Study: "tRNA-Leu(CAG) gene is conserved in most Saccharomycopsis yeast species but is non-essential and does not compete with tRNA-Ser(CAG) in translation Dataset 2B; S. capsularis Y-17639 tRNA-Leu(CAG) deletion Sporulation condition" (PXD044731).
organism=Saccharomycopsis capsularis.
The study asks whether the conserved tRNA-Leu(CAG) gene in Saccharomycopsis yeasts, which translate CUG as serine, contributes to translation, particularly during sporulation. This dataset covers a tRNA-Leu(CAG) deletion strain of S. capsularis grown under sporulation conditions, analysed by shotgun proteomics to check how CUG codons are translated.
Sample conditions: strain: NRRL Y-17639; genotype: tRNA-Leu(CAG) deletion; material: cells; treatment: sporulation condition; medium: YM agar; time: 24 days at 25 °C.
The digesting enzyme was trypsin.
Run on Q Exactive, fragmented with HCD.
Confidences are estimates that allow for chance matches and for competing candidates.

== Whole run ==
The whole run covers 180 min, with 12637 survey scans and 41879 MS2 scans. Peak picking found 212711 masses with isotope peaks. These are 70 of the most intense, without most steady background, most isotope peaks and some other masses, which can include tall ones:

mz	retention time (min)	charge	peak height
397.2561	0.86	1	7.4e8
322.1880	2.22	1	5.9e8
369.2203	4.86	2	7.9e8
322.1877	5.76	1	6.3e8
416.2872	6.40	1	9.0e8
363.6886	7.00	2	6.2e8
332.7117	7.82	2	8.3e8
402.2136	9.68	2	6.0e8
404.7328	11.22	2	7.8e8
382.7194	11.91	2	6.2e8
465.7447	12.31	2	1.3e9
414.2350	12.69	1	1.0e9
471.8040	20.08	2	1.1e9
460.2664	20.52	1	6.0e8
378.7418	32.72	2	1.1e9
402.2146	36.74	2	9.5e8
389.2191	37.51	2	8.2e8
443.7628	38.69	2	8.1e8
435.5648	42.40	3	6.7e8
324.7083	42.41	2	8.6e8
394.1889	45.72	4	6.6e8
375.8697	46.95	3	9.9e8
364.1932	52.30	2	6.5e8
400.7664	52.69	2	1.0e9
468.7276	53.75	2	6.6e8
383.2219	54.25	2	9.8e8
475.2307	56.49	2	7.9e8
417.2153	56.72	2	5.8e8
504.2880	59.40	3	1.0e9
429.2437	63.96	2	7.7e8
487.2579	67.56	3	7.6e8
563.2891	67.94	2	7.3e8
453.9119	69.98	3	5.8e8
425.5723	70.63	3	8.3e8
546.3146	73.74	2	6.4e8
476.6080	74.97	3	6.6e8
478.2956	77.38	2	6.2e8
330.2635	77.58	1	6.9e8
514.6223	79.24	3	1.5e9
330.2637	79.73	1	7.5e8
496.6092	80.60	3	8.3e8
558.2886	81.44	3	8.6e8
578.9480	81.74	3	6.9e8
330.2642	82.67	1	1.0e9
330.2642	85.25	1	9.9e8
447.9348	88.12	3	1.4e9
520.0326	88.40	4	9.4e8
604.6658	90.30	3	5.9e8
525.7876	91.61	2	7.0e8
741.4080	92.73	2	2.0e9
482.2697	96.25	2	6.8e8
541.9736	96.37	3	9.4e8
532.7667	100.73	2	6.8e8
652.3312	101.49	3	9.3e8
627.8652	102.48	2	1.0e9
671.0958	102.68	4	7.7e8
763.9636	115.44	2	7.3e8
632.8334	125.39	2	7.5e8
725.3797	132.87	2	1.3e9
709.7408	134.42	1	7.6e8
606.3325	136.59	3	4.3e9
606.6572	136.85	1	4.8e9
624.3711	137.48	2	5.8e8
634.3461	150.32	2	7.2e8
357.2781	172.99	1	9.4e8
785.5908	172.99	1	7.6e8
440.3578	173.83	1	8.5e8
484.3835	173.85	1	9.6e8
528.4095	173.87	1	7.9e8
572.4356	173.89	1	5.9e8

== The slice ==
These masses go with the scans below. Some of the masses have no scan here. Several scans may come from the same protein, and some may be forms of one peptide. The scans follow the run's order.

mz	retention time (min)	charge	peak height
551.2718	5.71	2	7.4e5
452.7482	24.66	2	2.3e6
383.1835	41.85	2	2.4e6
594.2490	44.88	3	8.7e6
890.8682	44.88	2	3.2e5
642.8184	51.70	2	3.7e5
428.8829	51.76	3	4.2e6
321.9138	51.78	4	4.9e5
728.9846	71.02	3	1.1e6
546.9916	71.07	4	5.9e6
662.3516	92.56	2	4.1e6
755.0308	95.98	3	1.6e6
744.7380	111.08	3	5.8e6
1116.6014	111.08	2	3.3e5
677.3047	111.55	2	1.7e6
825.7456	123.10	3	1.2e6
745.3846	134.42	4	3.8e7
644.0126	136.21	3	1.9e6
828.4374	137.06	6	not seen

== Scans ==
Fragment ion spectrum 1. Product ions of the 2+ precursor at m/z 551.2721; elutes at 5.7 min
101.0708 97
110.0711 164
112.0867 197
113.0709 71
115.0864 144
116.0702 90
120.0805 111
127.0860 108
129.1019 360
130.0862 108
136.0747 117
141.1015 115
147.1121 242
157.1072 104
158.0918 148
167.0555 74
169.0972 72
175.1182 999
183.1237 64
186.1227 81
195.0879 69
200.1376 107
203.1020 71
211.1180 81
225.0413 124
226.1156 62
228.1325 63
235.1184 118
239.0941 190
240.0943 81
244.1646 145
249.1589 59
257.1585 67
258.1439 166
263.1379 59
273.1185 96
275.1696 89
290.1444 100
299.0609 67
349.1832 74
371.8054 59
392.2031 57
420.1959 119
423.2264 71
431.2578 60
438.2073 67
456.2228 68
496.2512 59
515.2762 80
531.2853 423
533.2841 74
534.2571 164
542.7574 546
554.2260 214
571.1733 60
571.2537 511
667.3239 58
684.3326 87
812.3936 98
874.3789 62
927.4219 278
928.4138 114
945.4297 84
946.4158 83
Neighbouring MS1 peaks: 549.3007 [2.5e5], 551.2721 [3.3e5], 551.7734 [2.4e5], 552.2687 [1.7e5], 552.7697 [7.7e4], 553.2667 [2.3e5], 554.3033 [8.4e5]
Potential peptides:
1) RANNDIQDR, probability 99%
Explained peaks:
y1+	175.1182
prec-NH3++	542.7574
b5+	571.2537
y4+	531.2853
b8+	927.4219
b5-NH3+	554.2260
R-NH3 immonium	112.0867
y1-NH3+	158.0918
y8-NH3+	928.4138
y1-H2O+	157.1072
y2+	290.1444
b7+	812.3936
Q immonium	101.0708
y2-NH3+	273.1185
b6+	684.3326
y8+	945.4297
b2-NH3+	211.1180
b4+	456.2228

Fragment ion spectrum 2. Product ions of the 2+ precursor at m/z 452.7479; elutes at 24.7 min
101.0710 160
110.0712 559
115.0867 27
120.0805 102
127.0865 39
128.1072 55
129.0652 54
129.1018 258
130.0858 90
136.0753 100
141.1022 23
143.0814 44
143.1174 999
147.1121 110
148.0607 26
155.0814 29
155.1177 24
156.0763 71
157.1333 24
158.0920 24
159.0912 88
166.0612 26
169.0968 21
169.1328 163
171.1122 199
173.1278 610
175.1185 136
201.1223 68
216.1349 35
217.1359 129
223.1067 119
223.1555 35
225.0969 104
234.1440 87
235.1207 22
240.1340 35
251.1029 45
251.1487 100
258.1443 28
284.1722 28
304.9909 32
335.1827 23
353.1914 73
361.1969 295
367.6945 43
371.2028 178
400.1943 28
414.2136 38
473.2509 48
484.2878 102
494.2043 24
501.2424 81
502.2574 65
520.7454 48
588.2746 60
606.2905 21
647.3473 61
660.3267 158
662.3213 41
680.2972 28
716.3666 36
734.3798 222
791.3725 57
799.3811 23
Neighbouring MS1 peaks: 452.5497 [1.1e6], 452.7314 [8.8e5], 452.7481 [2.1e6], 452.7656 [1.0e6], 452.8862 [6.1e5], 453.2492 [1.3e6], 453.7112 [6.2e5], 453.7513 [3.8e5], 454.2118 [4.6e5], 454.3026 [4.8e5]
Potential peptides:
1) GLSYLHSK, probability 95%
Explained peaks:
a2+	143.1174
internal LS-CO	173.1278
H immonium	110.0712
y1-H2O+	129.1018
y6+	734.3798
b2+	171.1122
y3+	371.2028
internal SY-CO	223.1067
y1+	147.1121
internal HS	225.0969
y4+	484.2878
Y immonium	136.0753
internal LH	251.1487
y1-NH3+	130.0858
y2+	234.1440
internal SYLH	501.2424
y3-H2O+	353.1914
internal LS	201.1223
y5+	647.3473
internal SY	251.1029
y6++	367.6945
internal YLH	414.2136
y6-H2O+	716.3666
b3-H2O+	240.1340
internal LH-CO	223.1555
y2-H2O+	216.1349
b3+	258.1443

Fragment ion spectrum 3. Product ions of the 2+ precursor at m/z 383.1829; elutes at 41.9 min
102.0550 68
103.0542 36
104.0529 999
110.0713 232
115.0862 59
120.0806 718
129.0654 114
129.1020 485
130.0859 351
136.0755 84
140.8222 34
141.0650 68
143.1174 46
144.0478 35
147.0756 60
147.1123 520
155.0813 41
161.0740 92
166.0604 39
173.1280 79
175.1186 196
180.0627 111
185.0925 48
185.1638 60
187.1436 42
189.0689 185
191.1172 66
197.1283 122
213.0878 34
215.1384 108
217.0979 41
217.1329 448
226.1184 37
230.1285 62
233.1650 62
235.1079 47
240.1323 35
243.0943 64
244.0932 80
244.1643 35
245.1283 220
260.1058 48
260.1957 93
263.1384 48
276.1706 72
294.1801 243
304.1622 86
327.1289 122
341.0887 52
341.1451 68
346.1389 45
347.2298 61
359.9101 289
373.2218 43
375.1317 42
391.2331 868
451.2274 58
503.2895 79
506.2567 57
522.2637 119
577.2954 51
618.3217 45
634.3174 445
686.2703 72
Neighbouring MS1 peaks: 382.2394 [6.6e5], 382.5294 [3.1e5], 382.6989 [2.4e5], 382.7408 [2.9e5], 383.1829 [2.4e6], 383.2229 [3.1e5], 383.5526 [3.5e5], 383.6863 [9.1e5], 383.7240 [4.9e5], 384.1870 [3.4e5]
Potential peptides:
1) MGADPFK, probability 99%
Explained peaks:
M immonium	104.0529
y3+	391.2331
F immonium	120.0806
y1+	147.1123
y1-H2O+	129.1020
internal PF-CO	217.1329
y6+	634.3174
y1-NH3+	130.0859
y2+	294.1801
internal PF	245.1283
b2+	189.0689
internal GA	129.0654
a2+	161.0740
internal GAD	244.0932
y2-H2O+	276.1706
internal GADP	341.1451
y4+	506.2567
y5+	577.2954
internal DP-CO	185.0925
b3+	260.1058
y3-H2O+	373.2218
b4+	375.1317
internal DP	213.0878

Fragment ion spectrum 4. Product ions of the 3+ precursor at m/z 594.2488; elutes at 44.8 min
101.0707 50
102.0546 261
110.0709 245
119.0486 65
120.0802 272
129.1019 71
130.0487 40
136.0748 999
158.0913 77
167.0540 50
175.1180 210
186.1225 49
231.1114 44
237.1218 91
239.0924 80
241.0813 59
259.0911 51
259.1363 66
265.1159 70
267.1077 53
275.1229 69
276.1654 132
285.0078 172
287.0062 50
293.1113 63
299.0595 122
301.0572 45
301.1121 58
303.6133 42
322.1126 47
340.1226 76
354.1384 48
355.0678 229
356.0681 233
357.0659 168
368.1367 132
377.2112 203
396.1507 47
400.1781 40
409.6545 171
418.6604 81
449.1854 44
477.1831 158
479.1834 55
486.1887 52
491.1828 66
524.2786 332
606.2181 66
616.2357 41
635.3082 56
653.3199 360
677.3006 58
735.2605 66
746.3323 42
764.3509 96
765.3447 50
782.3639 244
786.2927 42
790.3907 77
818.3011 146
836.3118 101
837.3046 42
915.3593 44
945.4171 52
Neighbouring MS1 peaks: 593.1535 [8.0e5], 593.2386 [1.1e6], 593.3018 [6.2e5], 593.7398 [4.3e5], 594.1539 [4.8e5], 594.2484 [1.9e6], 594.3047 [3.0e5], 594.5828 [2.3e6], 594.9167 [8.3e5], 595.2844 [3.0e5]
Potential peptides:
1) SDHHEETYEEFTTR, probability 99%
Explained peaks:
Y immonium	136.0748
y5+	653.3199
y4+	524.2786
F immonium	120.0802
E immonium	102.0546
H immonium	110.0709
y6+	782.3639
y1+	175.1180
y3+	377.2112
b7-H2O++	409.6545
b4+	477.1831
b7-H2O+	818.3011
y2+	276.1654
b6++	368.1367
b7+	836.3118
y6-H2O+	764.3509
internal TY-CO	237.1218
b7++	418.6604
b4++	239.0924
y1-NH3+	158.0913
b3+	340.1226
internal TY	265.1159
internal HH	275.1229
b6+	735.2605
b5+	606.2181
b8-H2O++	491.1828
y2-NH3+	259.1363
internal YE	293.1113
internal EE-H2O	241.0813
y5-H2O+	635.3082
internal HE	267.1077
y7+	945.4171
internal EE	259.0911
y6-NH3+	765.3447
b3-H2O+	322.1126
internal HEE	396.1507
a4+	449.1854
b5++	303.6133

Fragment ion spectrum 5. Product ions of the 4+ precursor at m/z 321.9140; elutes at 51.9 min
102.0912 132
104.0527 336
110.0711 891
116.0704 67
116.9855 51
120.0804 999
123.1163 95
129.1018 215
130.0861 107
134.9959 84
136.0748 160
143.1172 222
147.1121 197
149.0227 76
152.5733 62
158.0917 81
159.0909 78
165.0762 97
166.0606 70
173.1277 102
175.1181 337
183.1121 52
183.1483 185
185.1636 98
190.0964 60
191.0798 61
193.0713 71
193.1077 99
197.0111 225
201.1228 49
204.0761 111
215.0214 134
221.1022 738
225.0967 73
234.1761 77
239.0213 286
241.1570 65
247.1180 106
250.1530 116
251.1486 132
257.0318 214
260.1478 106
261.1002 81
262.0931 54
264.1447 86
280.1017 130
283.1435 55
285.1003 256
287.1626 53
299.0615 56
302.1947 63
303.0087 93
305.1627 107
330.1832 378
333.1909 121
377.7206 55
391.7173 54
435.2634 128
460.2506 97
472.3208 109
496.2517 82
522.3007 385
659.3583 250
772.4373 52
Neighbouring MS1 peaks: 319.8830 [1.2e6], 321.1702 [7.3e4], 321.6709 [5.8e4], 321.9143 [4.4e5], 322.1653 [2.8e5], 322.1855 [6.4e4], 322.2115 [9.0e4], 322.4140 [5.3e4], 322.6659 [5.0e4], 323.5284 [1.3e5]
Potential peptides:
1) M[Oxidation]HMPLHSIFR, probability 90%
2) MHM[Oxidation]PLHSIFR, probability 5%
The site of the modification is ambiguous.
Explained peaks (first sequence):
F immonium	120.0804
H immonium	110.0711
b2-CH4SO+	221.1022
y4+	522.3007
y5++	330.1832
y1+	175.1181
M immonium	104.0527
b2+	285.1003
y5+	659.3583
internal LH	251.1486
y2-NH3+	305.1627
internal SI-CO	173.1277
y1-NH3+	158.0917
internal HS	225.0967
y6-H2O++	377.7206
y6+	772.4373
internal SI-H2O	183.1121
internal SI	201.1228

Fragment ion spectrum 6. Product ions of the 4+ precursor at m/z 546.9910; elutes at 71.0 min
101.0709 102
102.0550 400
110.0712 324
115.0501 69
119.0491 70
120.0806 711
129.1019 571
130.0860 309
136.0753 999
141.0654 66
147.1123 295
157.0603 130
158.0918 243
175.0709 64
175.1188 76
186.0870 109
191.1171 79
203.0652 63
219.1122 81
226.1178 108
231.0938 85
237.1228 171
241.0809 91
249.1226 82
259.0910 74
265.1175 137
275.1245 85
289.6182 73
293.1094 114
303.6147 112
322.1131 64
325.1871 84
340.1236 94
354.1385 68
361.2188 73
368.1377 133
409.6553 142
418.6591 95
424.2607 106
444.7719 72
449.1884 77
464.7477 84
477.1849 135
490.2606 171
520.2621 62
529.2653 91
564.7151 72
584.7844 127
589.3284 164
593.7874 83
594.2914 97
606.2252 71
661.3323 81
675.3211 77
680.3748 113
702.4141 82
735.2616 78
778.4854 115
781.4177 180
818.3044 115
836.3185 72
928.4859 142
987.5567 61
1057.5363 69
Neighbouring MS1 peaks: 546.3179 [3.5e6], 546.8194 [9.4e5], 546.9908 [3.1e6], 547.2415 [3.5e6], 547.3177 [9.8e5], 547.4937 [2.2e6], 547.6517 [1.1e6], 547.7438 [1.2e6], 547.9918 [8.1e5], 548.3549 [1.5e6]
Relative to scan 4, this peptide measures about 404.21 Da heavier. Recurring here: that scan's b3+, b4+, b5+, b5++, b6+, b6++, b7+ and b7++. Moved by the same mass: scan 4's y2+ to 680.3748 (y5+ here), y3+ to 781.4177 (y6+ here), y4+ to 928.4859 (y7+ here), y5+ to 1057.5363 (y8+ here).
Potential peptides:
1) SDHHEETYEEFTTRFEK, probability 99%
Explained peaks:
Y immonium	136.0753
F immonium	120.0806
y1-H2O+	129.1019
E immonium	102.0550
H immonium	110.0712
y1-NH3+	130.0860
y1+	147.1123
y6+	781.4177
internal TY-CO	237.1228
b7-H2O++	409.6553
y7+	928.4859
internal TY	265.1175
b4+	477.1849
b6++	368.1377
y9-H2O++	584.7844
b7-H2O+	818.3044
y5+	680.3748
b5++	303.6147
y9++ M+1	594.2914
b7++	418.6591
b3+	340.1236
internal EE-H2O	241.0809
y8++	529.2653
internal HH	275.1245
y7++	464.7477
y9++	593.7874
internal FT	249.1226
b6+	735.2616
y10++	675.3211
a4+	449.1884
internal EE	259.0910
b9++	564.7151
b7+	836.3185
b5+	606.2252
y8+	1057.5363
a2+	175.0709
b3-H2O+	322.1131
b2+	203.0652
y8-H2O++	520.2621

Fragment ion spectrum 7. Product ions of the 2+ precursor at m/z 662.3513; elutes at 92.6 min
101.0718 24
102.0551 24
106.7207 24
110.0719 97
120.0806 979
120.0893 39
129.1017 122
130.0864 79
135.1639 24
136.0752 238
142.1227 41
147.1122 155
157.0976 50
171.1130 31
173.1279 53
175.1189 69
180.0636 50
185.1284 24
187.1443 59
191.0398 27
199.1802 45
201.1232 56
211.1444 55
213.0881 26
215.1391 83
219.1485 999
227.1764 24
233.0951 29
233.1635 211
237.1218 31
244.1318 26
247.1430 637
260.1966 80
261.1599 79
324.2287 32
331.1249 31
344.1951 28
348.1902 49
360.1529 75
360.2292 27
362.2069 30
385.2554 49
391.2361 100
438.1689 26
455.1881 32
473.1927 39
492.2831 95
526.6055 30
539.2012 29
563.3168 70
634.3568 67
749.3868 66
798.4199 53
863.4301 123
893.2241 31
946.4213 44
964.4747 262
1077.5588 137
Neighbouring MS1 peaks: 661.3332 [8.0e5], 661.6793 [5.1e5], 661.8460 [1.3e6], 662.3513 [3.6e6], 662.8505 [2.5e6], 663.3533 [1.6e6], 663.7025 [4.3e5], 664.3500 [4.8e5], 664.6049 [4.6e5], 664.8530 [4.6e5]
Potential peptides:
1) VFITNDAATMLK, probability 99%
Explained peaks:
a2+	219.1485
F immonium	120.0806
b2+	247.1430
y9+	964.4747
internal FI-CO	233.1635
y1+	147.1122
y10+	1077.5588
y8+	863.4301
y1-H2O+	129.1017
y3+	391.2361
y4+	492.2831
internal IT	215.1391
y2+	260.1966
y1-NH3+	130.0864
internal FI	261.1599
y5+	563.3168
y6+	634.3568
y7+	749.3868
internal IT-CO	187.1443
internal TND	331.1249
internal FIT	362.2069
internal TM	233.0951
internal FIT-H2O	344.1951
b3+	360.2292

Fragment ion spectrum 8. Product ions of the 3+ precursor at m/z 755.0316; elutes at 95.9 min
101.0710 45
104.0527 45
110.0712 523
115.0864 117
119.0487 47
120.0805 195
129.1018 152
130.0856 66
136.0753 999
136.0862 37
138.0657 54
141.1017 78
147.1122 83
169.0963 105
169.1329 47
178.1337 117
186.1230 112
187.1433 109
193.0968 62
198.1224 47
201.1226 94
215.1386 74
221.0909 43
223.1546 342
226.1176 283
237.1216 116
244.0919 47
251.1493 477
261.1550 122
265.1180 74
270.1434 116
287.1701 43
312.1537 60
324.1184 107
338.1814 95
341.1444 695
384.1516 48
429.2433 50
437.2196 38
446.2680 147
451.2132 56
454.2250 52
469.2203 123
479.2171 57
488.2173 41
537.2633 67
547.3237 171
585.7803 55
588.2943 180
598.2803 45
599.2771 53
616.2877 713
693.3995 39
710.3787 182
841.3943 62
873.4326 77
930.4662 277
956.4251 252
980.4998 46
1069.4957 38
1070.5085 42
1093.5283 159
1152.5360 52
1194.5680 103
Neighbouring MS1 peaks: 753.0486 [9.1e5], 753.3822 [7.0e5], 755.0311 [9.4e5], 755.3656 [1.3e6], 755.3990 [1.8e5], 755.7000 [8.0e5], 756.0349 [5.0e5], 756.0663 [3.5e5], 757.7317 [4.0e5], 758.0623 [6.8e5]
Potential peptides:
1) HLSMFPQDLTYGYYTK[Carbamidomethyl]NK, probability 90%
Explained peaks:
Y immonium	136.0753
b5+	616.2877
internal PQD	341.1444
H immonium	110.0712
b2+	251.1493
a2+	223.1546
internal PQ	226.1176
y7+	930.4662
b8+	956.4251
F immonium	120.0805
y5+	710.3787
a5+	588.2943
y4+	547.3237
y8+	1093.5283
y1-H2O+	129.1018
y3+	446.2680
b4+	469.2203
y2+	261.1550
internal TY-CO	237.1216
internal LT-CO	187.1433
y9+	1194.5680
b3+	338.1814
internal LS	201.1226
y1+	147.1122
y6+	873.4326
internal TY	265.1180
internal LT	215.1386
y1-NH3+	130.0856
internal YG-CO	193.0968
b7+	841.3943
b4-H2O+	451.2132
b10++	585.7803
internal PQDL	454.2250
b10-H2O+	1152.5360
y3-NH3+	429.2433
internal YGY	384.1516
internal QD	244.0919
internal PQ-CO	198.1224
b5-H2O+	598.2803
Q immonium	101.0710
M immonium	104.0527
internal TK[Carbamidomethyl]	287.1701
internal YG	221.0909
b9+ M+1	1070.5085
b9+	1069.4957
y6++	437.2196

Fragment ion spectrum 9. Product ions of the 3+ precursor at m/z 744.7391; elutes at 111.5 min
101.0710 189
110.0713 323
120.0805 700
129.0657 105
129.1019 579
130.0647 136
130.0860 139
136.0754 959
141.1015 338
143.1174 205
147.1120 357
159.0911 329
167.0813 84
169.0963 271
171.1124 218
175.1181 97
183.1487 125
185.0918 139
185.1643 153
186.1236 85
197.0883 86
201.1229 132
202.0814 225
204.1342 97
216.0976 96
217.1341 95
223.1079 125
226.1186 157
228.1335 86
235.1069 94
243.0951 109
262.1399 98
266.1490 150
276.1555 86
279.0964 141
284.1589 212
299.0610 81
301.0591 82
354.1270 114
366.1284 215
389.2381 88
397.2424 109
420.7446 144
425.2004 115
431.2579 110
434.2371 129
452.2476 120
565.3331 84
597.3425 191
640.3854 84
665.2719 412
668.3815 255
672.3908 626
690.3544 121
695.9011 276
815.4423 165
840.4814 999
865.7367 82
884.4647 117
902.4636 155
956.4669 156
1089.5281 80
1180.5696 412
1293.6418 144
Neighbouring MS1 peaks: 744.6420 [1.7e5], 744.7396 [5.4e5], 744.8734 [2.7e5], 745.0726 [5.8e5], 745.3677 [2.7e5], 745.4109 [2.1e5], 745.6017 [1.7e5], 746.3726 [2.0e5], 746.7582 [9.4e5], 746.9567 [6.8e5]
Potential peptides:
1) RVLNNAFSYDLVPAPSVIEK, probability 99%
Explained peaks:
y8+	840.4814
Y immonium	136.0754
b2-NH3++	120.0805
y6+	672.3908
y1-H2O+	129.1019
b10+	1180.5696
y1+	147.1120
internal PA-CO	141.1015
internal PA	169.0963
b6+	668.3815
internal SYD	366.1284
internal PSV	284.1589
b5+	597.3425
b7+	815.4423
internal PAP	266.1490
y8++	420.7446
b11+	1293.6418
internal YD	279.0964
y1-NH3+	130.0860
internal PS	185.0918
internal PAPSV	452.2476
b8-H2O+	884.4647
internal PSVI	397.2424
internal FS	235.1069
y3+	389.2381
internal LN	228.1335
y2+	276.1555
a6+	640.3854
internal PAPSVI	565.3331
internal PS-H2O	167.0813

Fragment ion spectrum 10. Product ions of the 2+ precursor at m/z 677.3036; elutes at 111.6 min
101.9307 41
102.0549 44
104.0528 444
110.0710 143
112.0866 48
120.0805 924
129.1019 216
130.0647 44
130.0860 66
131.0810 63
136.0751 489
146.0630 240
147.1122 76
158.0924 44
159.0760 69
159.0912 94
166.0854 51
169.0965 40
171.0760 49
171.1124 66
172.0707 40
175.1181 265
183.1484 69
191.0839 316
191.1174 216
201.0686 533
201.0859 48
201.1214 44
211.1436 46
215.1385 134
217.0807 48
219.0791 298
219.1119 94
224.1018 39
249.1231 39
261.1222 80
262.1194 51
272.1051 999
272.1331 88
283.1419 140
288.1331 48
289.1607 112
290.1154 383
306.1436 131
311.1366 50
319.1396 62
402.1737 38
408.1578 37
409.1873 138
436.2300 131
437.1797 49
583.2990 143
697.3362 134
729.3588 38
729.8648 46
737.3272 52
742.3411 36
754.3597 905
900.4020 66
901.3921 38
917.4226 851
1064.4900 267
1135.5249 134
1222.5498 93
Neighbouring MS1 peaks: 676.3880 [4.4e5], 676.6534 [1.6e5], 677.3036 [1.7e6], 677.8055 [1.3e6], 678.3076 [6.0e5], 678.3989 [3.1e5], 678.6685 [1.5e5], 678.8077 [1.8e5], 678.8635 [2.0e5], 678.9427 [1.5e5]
Potential peptides:
1) MSAFYGNFFNR, probability 99%
Explained peaks:
b3-H2O+	272.1051
F immonium	120.0805
y6+	754.3597
y7+	917.4226
b2-H2O+	201.0686
Y immonium	136.0751
M immonium	104.0528
b3+	290.1154
a2+	191.0839
b2+	219.0791
y8+	1064.4900
y1+	175.1181
internal AF-CO	191.1174
y4+	583.2990
internal FY-CO	283.1419
a4+	409.1873
y9+	1135.5249
y5+	697.3362
y3+	436.2300
internal SAF	306.1436
y2+	289.1607
internal AF	219.1119
y10+	1222.5498
y2-NH3+	272.1331
internal SA	159.0760
y7-NH3+	900.4020
internal SA-CO	131.0810
internal GNF	319.1396
y6-NH3+	737.3272
a3+	262.1194
internal FY	311.1366
b4+	437.1797
R-NH3 immonium	112.0866
internal SAF-H2O	288.1331
y1-NH3+	158.0924
internal GN	172.0707

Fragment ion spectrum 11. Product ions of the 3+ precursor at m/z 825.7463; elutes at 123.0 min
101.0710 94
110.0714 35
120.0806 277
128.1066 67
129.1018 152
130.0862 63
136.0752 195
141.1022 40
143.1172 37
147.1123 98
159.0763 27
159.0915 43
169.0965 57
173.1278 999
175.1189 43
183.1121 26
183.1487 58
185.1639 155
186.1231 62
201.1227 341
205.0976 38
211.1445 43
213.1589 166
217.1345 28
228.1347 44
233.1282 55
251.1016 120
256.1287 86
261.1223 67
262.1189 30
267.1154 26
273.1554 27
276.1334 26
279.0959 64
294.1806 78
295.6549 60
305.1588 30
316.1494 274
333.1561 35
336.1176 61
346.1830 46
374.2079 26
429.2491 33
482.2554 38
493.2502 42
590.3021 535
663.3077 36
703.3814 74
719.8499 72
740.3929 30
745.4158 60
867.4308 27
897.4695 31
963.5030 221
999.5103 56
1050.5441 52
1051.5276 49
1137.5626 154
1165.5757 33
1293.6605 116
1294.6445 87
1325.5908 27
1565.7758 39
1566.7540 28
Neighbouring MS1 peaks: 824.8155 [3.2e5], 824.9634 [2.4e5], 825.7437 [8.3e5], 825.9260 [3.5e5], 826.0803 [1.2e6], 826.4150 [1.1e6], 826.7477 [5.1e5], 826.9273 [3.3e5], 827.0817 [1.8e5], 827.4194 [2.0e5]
Potential peptides:
1) TVDYGFGAVSK[Carbamidomethyl]GVSSPYLPFGGGR, probability 65%
Explained peaks:
a2+	173.1278
y6+	590.3021
b2+	201.1227
F immonium	120.0806
b3+	316.1494
y9+	963.5030
Y immonium	136.0752
y11+	1137.5626
internal DY-CO	251.1016
y13+	1293.6605
y7+	703.3814
internal PY	261.1223
internal DY	279.0959
internal DYG	336.1176
y6++	295.6549
internal LP-CO	183.1487
internal PY-CO	233.1282
y10+	1050.5441
y4+	346.1830
internal GAV	228.1347
y1+	175.1189
internal LP	211.1445
y5+	493.2502
internal GF	205.0976
y9++	482.2554
internal GFGA	333.1561
internal GFG	262.1189
internal SK[Carbamidomethyl]	273.1554
internal PYL	374.2079
b2-H2O+	183.1121
internal FGA	276.1334

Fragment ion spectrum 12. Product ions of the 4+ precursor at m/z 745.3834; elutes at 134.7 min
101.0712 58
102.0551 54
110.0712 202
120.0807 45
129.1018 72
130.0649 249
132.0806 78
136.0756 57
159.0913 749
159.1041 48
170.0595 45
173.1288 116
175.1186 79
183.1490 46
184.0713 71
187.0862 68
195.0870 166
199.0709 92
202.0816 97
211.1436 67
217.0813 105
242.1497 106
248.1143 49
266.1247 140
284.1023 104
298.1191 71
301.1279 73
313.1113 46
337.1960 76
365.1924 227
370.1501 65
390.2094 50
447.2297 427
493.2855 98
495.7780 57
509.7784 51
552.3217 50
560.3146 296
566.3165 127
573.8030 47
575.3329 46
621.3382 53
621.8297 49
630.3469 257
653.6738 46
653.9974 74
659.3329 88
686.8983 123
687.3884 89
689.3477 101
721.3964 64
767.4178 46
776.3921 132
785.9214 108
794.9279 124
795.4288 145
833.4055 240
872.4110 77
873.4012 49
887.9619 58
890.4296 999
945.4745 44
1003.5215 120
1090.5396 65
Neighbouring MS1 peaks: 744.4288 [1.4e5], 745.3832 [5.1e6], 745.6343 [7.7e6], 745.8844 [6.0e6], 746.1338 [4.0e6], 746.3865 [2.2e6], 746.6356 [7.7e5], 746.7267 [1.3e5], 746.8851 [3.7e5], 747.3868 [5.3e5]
Potential peptides: no peptide assigned

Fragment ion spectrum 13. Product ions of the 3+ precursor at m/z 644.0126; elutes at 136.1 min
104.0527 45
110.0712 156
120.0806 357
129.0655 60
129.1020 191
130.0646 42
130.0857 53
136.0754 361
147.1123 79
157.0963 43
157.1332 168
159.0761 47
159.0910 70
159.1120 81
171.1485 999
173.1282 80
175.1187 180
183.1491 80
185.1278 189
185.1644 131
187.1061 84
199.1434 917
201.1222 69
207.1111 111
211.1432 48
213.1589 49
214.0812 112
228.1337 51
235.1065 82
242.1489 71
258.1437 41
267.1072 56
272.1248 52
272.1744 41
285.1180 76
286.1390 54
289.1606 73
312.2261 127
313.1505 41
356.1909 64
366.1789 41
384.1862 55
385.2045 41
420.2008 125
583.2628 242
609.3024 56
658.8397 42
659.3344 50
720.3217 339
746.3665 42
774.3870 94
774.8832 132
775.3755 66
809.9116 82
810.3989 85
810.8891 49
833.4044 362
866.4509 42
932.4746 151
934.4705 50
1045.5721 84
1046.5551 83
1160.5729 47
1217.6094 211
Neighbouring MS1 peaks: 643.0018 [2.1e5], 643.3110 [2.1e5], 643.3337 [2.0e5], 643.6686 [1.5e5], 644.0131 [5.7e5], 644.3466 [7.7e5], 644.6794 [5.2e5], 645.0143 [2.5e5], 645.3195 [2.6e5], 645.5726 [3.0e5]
Potential peptides:
1) VVIAGSSVGDLVLHYMNR, probability 99%
Explained peaks:
a2+	171.1485
b2+	199.1434
y6+	833.4044
Y immonium	136.0754
y5+	720.3217
y4+	583.2628
y10+	1217.6094
internal VG-CO	129.1020
internal IA	185.1278
y1+	175.1187
internal IA-CO	157.1332
H immonium	110.0712
y7+	932.4746
y14++ M+1	774.8832
internal VI-CO	185.1644
b3+	312.2261
y3+	420.2008
y14++	774.3870
internal SV	187.1061
y8+	1045.5721
y15++	809.9116
internal SV-CO	159.1120
y2+	289.1606
internal IAG	242.1489
internal AG	129.0655
y10++	609.3024
internal GDL	286.1390
internal VGD	272.1248
internal VI	213.1589
y9+	1160.5729
M immonium	104.0527
internal VG	157.0963
y11++	658.8397
y16++	866.4509
internal VGDL	385.2045

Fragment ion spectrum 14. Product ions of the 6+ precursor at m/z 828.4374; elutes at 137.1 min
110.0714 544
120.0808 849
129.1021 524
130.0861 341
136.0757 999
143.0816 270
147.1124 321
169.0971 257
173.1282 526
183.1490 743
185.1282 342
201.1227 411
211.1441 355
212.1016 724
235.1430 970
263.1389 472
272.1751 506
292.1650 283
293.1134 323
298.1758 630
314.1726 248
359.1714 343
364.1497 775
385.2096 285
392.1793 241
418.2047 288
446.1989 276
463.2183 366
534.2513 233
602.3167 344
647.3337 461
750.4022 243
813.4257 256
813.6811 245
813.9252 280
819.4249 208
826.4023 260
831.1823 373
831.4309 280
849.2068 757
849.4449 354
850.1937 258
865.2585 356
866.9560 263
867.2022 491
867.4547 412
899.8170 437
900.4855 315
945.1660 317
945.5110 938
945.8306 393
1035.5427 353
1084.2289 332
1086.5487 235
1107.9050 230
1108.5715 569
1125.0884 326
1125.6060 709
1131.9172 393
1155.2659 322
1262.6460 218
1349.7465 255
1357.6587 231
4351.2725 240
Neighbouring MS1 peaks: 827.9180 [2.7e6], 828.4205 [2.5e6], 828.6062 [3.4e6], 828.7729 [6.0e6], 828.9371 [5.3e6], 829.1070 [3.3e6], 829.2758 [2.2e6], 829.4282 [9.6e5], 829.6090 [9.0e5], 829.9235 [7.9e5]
Potential peptides: no reliable match

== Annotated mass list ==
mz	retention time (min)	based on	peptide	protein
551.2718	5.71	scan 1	RANNDIQDR	sterol 14alpha-demethylase (A0AAV5QPJ8)
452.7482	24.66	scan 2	GLSYLHSK	Mitogen-activated protein kinase kinase (A0AAV5QJN5)
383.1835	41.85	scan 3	MGADPFK	MEF1
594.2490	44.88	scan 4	SDHHEETYEEFTTR	Cytochrome c oxidase subunit 6, mitochondrial (A0AAV5QIE4)
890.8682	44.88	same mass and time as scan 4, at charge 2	SDHHEETYEEFTTR	Cytochrome c oxidase subunit 6, mitochondrial (A0AAV5QIE4)
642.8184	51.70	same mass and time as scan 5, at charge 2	M[Oxidation]HMPLHSIFR (site uncertain)	sterol 14alpha-demethylase (A0AAV5QPJ8)
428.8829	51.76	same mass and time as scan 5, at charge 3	M[Oxidation]HMPLHSIFR (site uncertain)	sterol 14alpha-demethylase (A0AAV5QPJ8)
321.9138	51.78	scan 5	M[Oxidation]HMPLHSIFR (site uncertain)	sterol 14alpha-demethylase (A0AAV5QPJ8)
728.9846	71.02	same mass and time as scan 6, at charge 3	SDHHEETYEEFTTRFEK	Cytochrome c oxidase subunit 6, mitochondrial (A0AAV5QIE4)
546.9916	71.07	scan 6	SDHHEETYEEFTTRFEK	Cytochrome c oxidase subunit 6, mitochondrial (A0AAV5QIE4)
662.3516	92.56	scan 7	VFITNDAATMLK	CCT-theta (A0AAV5QGB9)
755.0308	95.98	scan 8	HLSMFPQDLTYGYYTK[Carbamidomethyl]NK	a variant or close relative of Acetyl-CoA hydrolase (A0AAV5QSB4)
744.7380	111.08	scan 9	RVLNNAFSYDLVPAPSVIEK	Cytochrome c oxidase subunit 6, mitochondrial (A0AAV5QIE4)
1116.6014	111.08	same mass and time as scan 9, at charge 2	RVLNNAFSYDLVPAPSVIEK	Cytochrome c oxidase subunit 6, mitochondrial (A0AAV5QIE4)
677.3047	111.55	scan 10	MSAFYGNFFNR	COPII subunit (A0AAV5QFY2)
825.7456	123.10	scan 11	TVDYGFGAVSK[Carbamidomethyl]GVSSPYLPFGGGR (uncertain)	sterol 14alpha-demethylase (A0AAV5QPJ8), if the peptide is right
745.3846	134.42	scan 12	unassigned	-
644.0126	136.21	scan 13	VVIAGSSVGDLVLHYMNR	CCT-theta (A0AAV5QGB9)
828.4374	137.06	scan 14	unassigned	-

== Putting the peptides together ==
- Scans 1 and 5: 2 peptides of sterol 14alpha-demethylase (DASC09_039940, A0AAV5QPJ8, Saccharomycopsis crataegensis). These scans cover residues 270-278 and 372-381 of its 525 residues. Scan 11 may belong here too.
- Scans 4, 6 and 9: 3 peptides of Cytochrome c oxidase subunit 6, mitochondrial (DASC09_018970, A0AAV5QIE4, Saccharomycopsis crataegensis). These scans cover residues 35-51 and 64-83 of its 141 residues.
- Scans 7 and 13: 2 peptides of CCT-theta (DASC09_011280, A0AAV5QGB9, Saccharomycopsis crataegensis). These scans cover residues 62-73 and 302-319 of its 564 residues.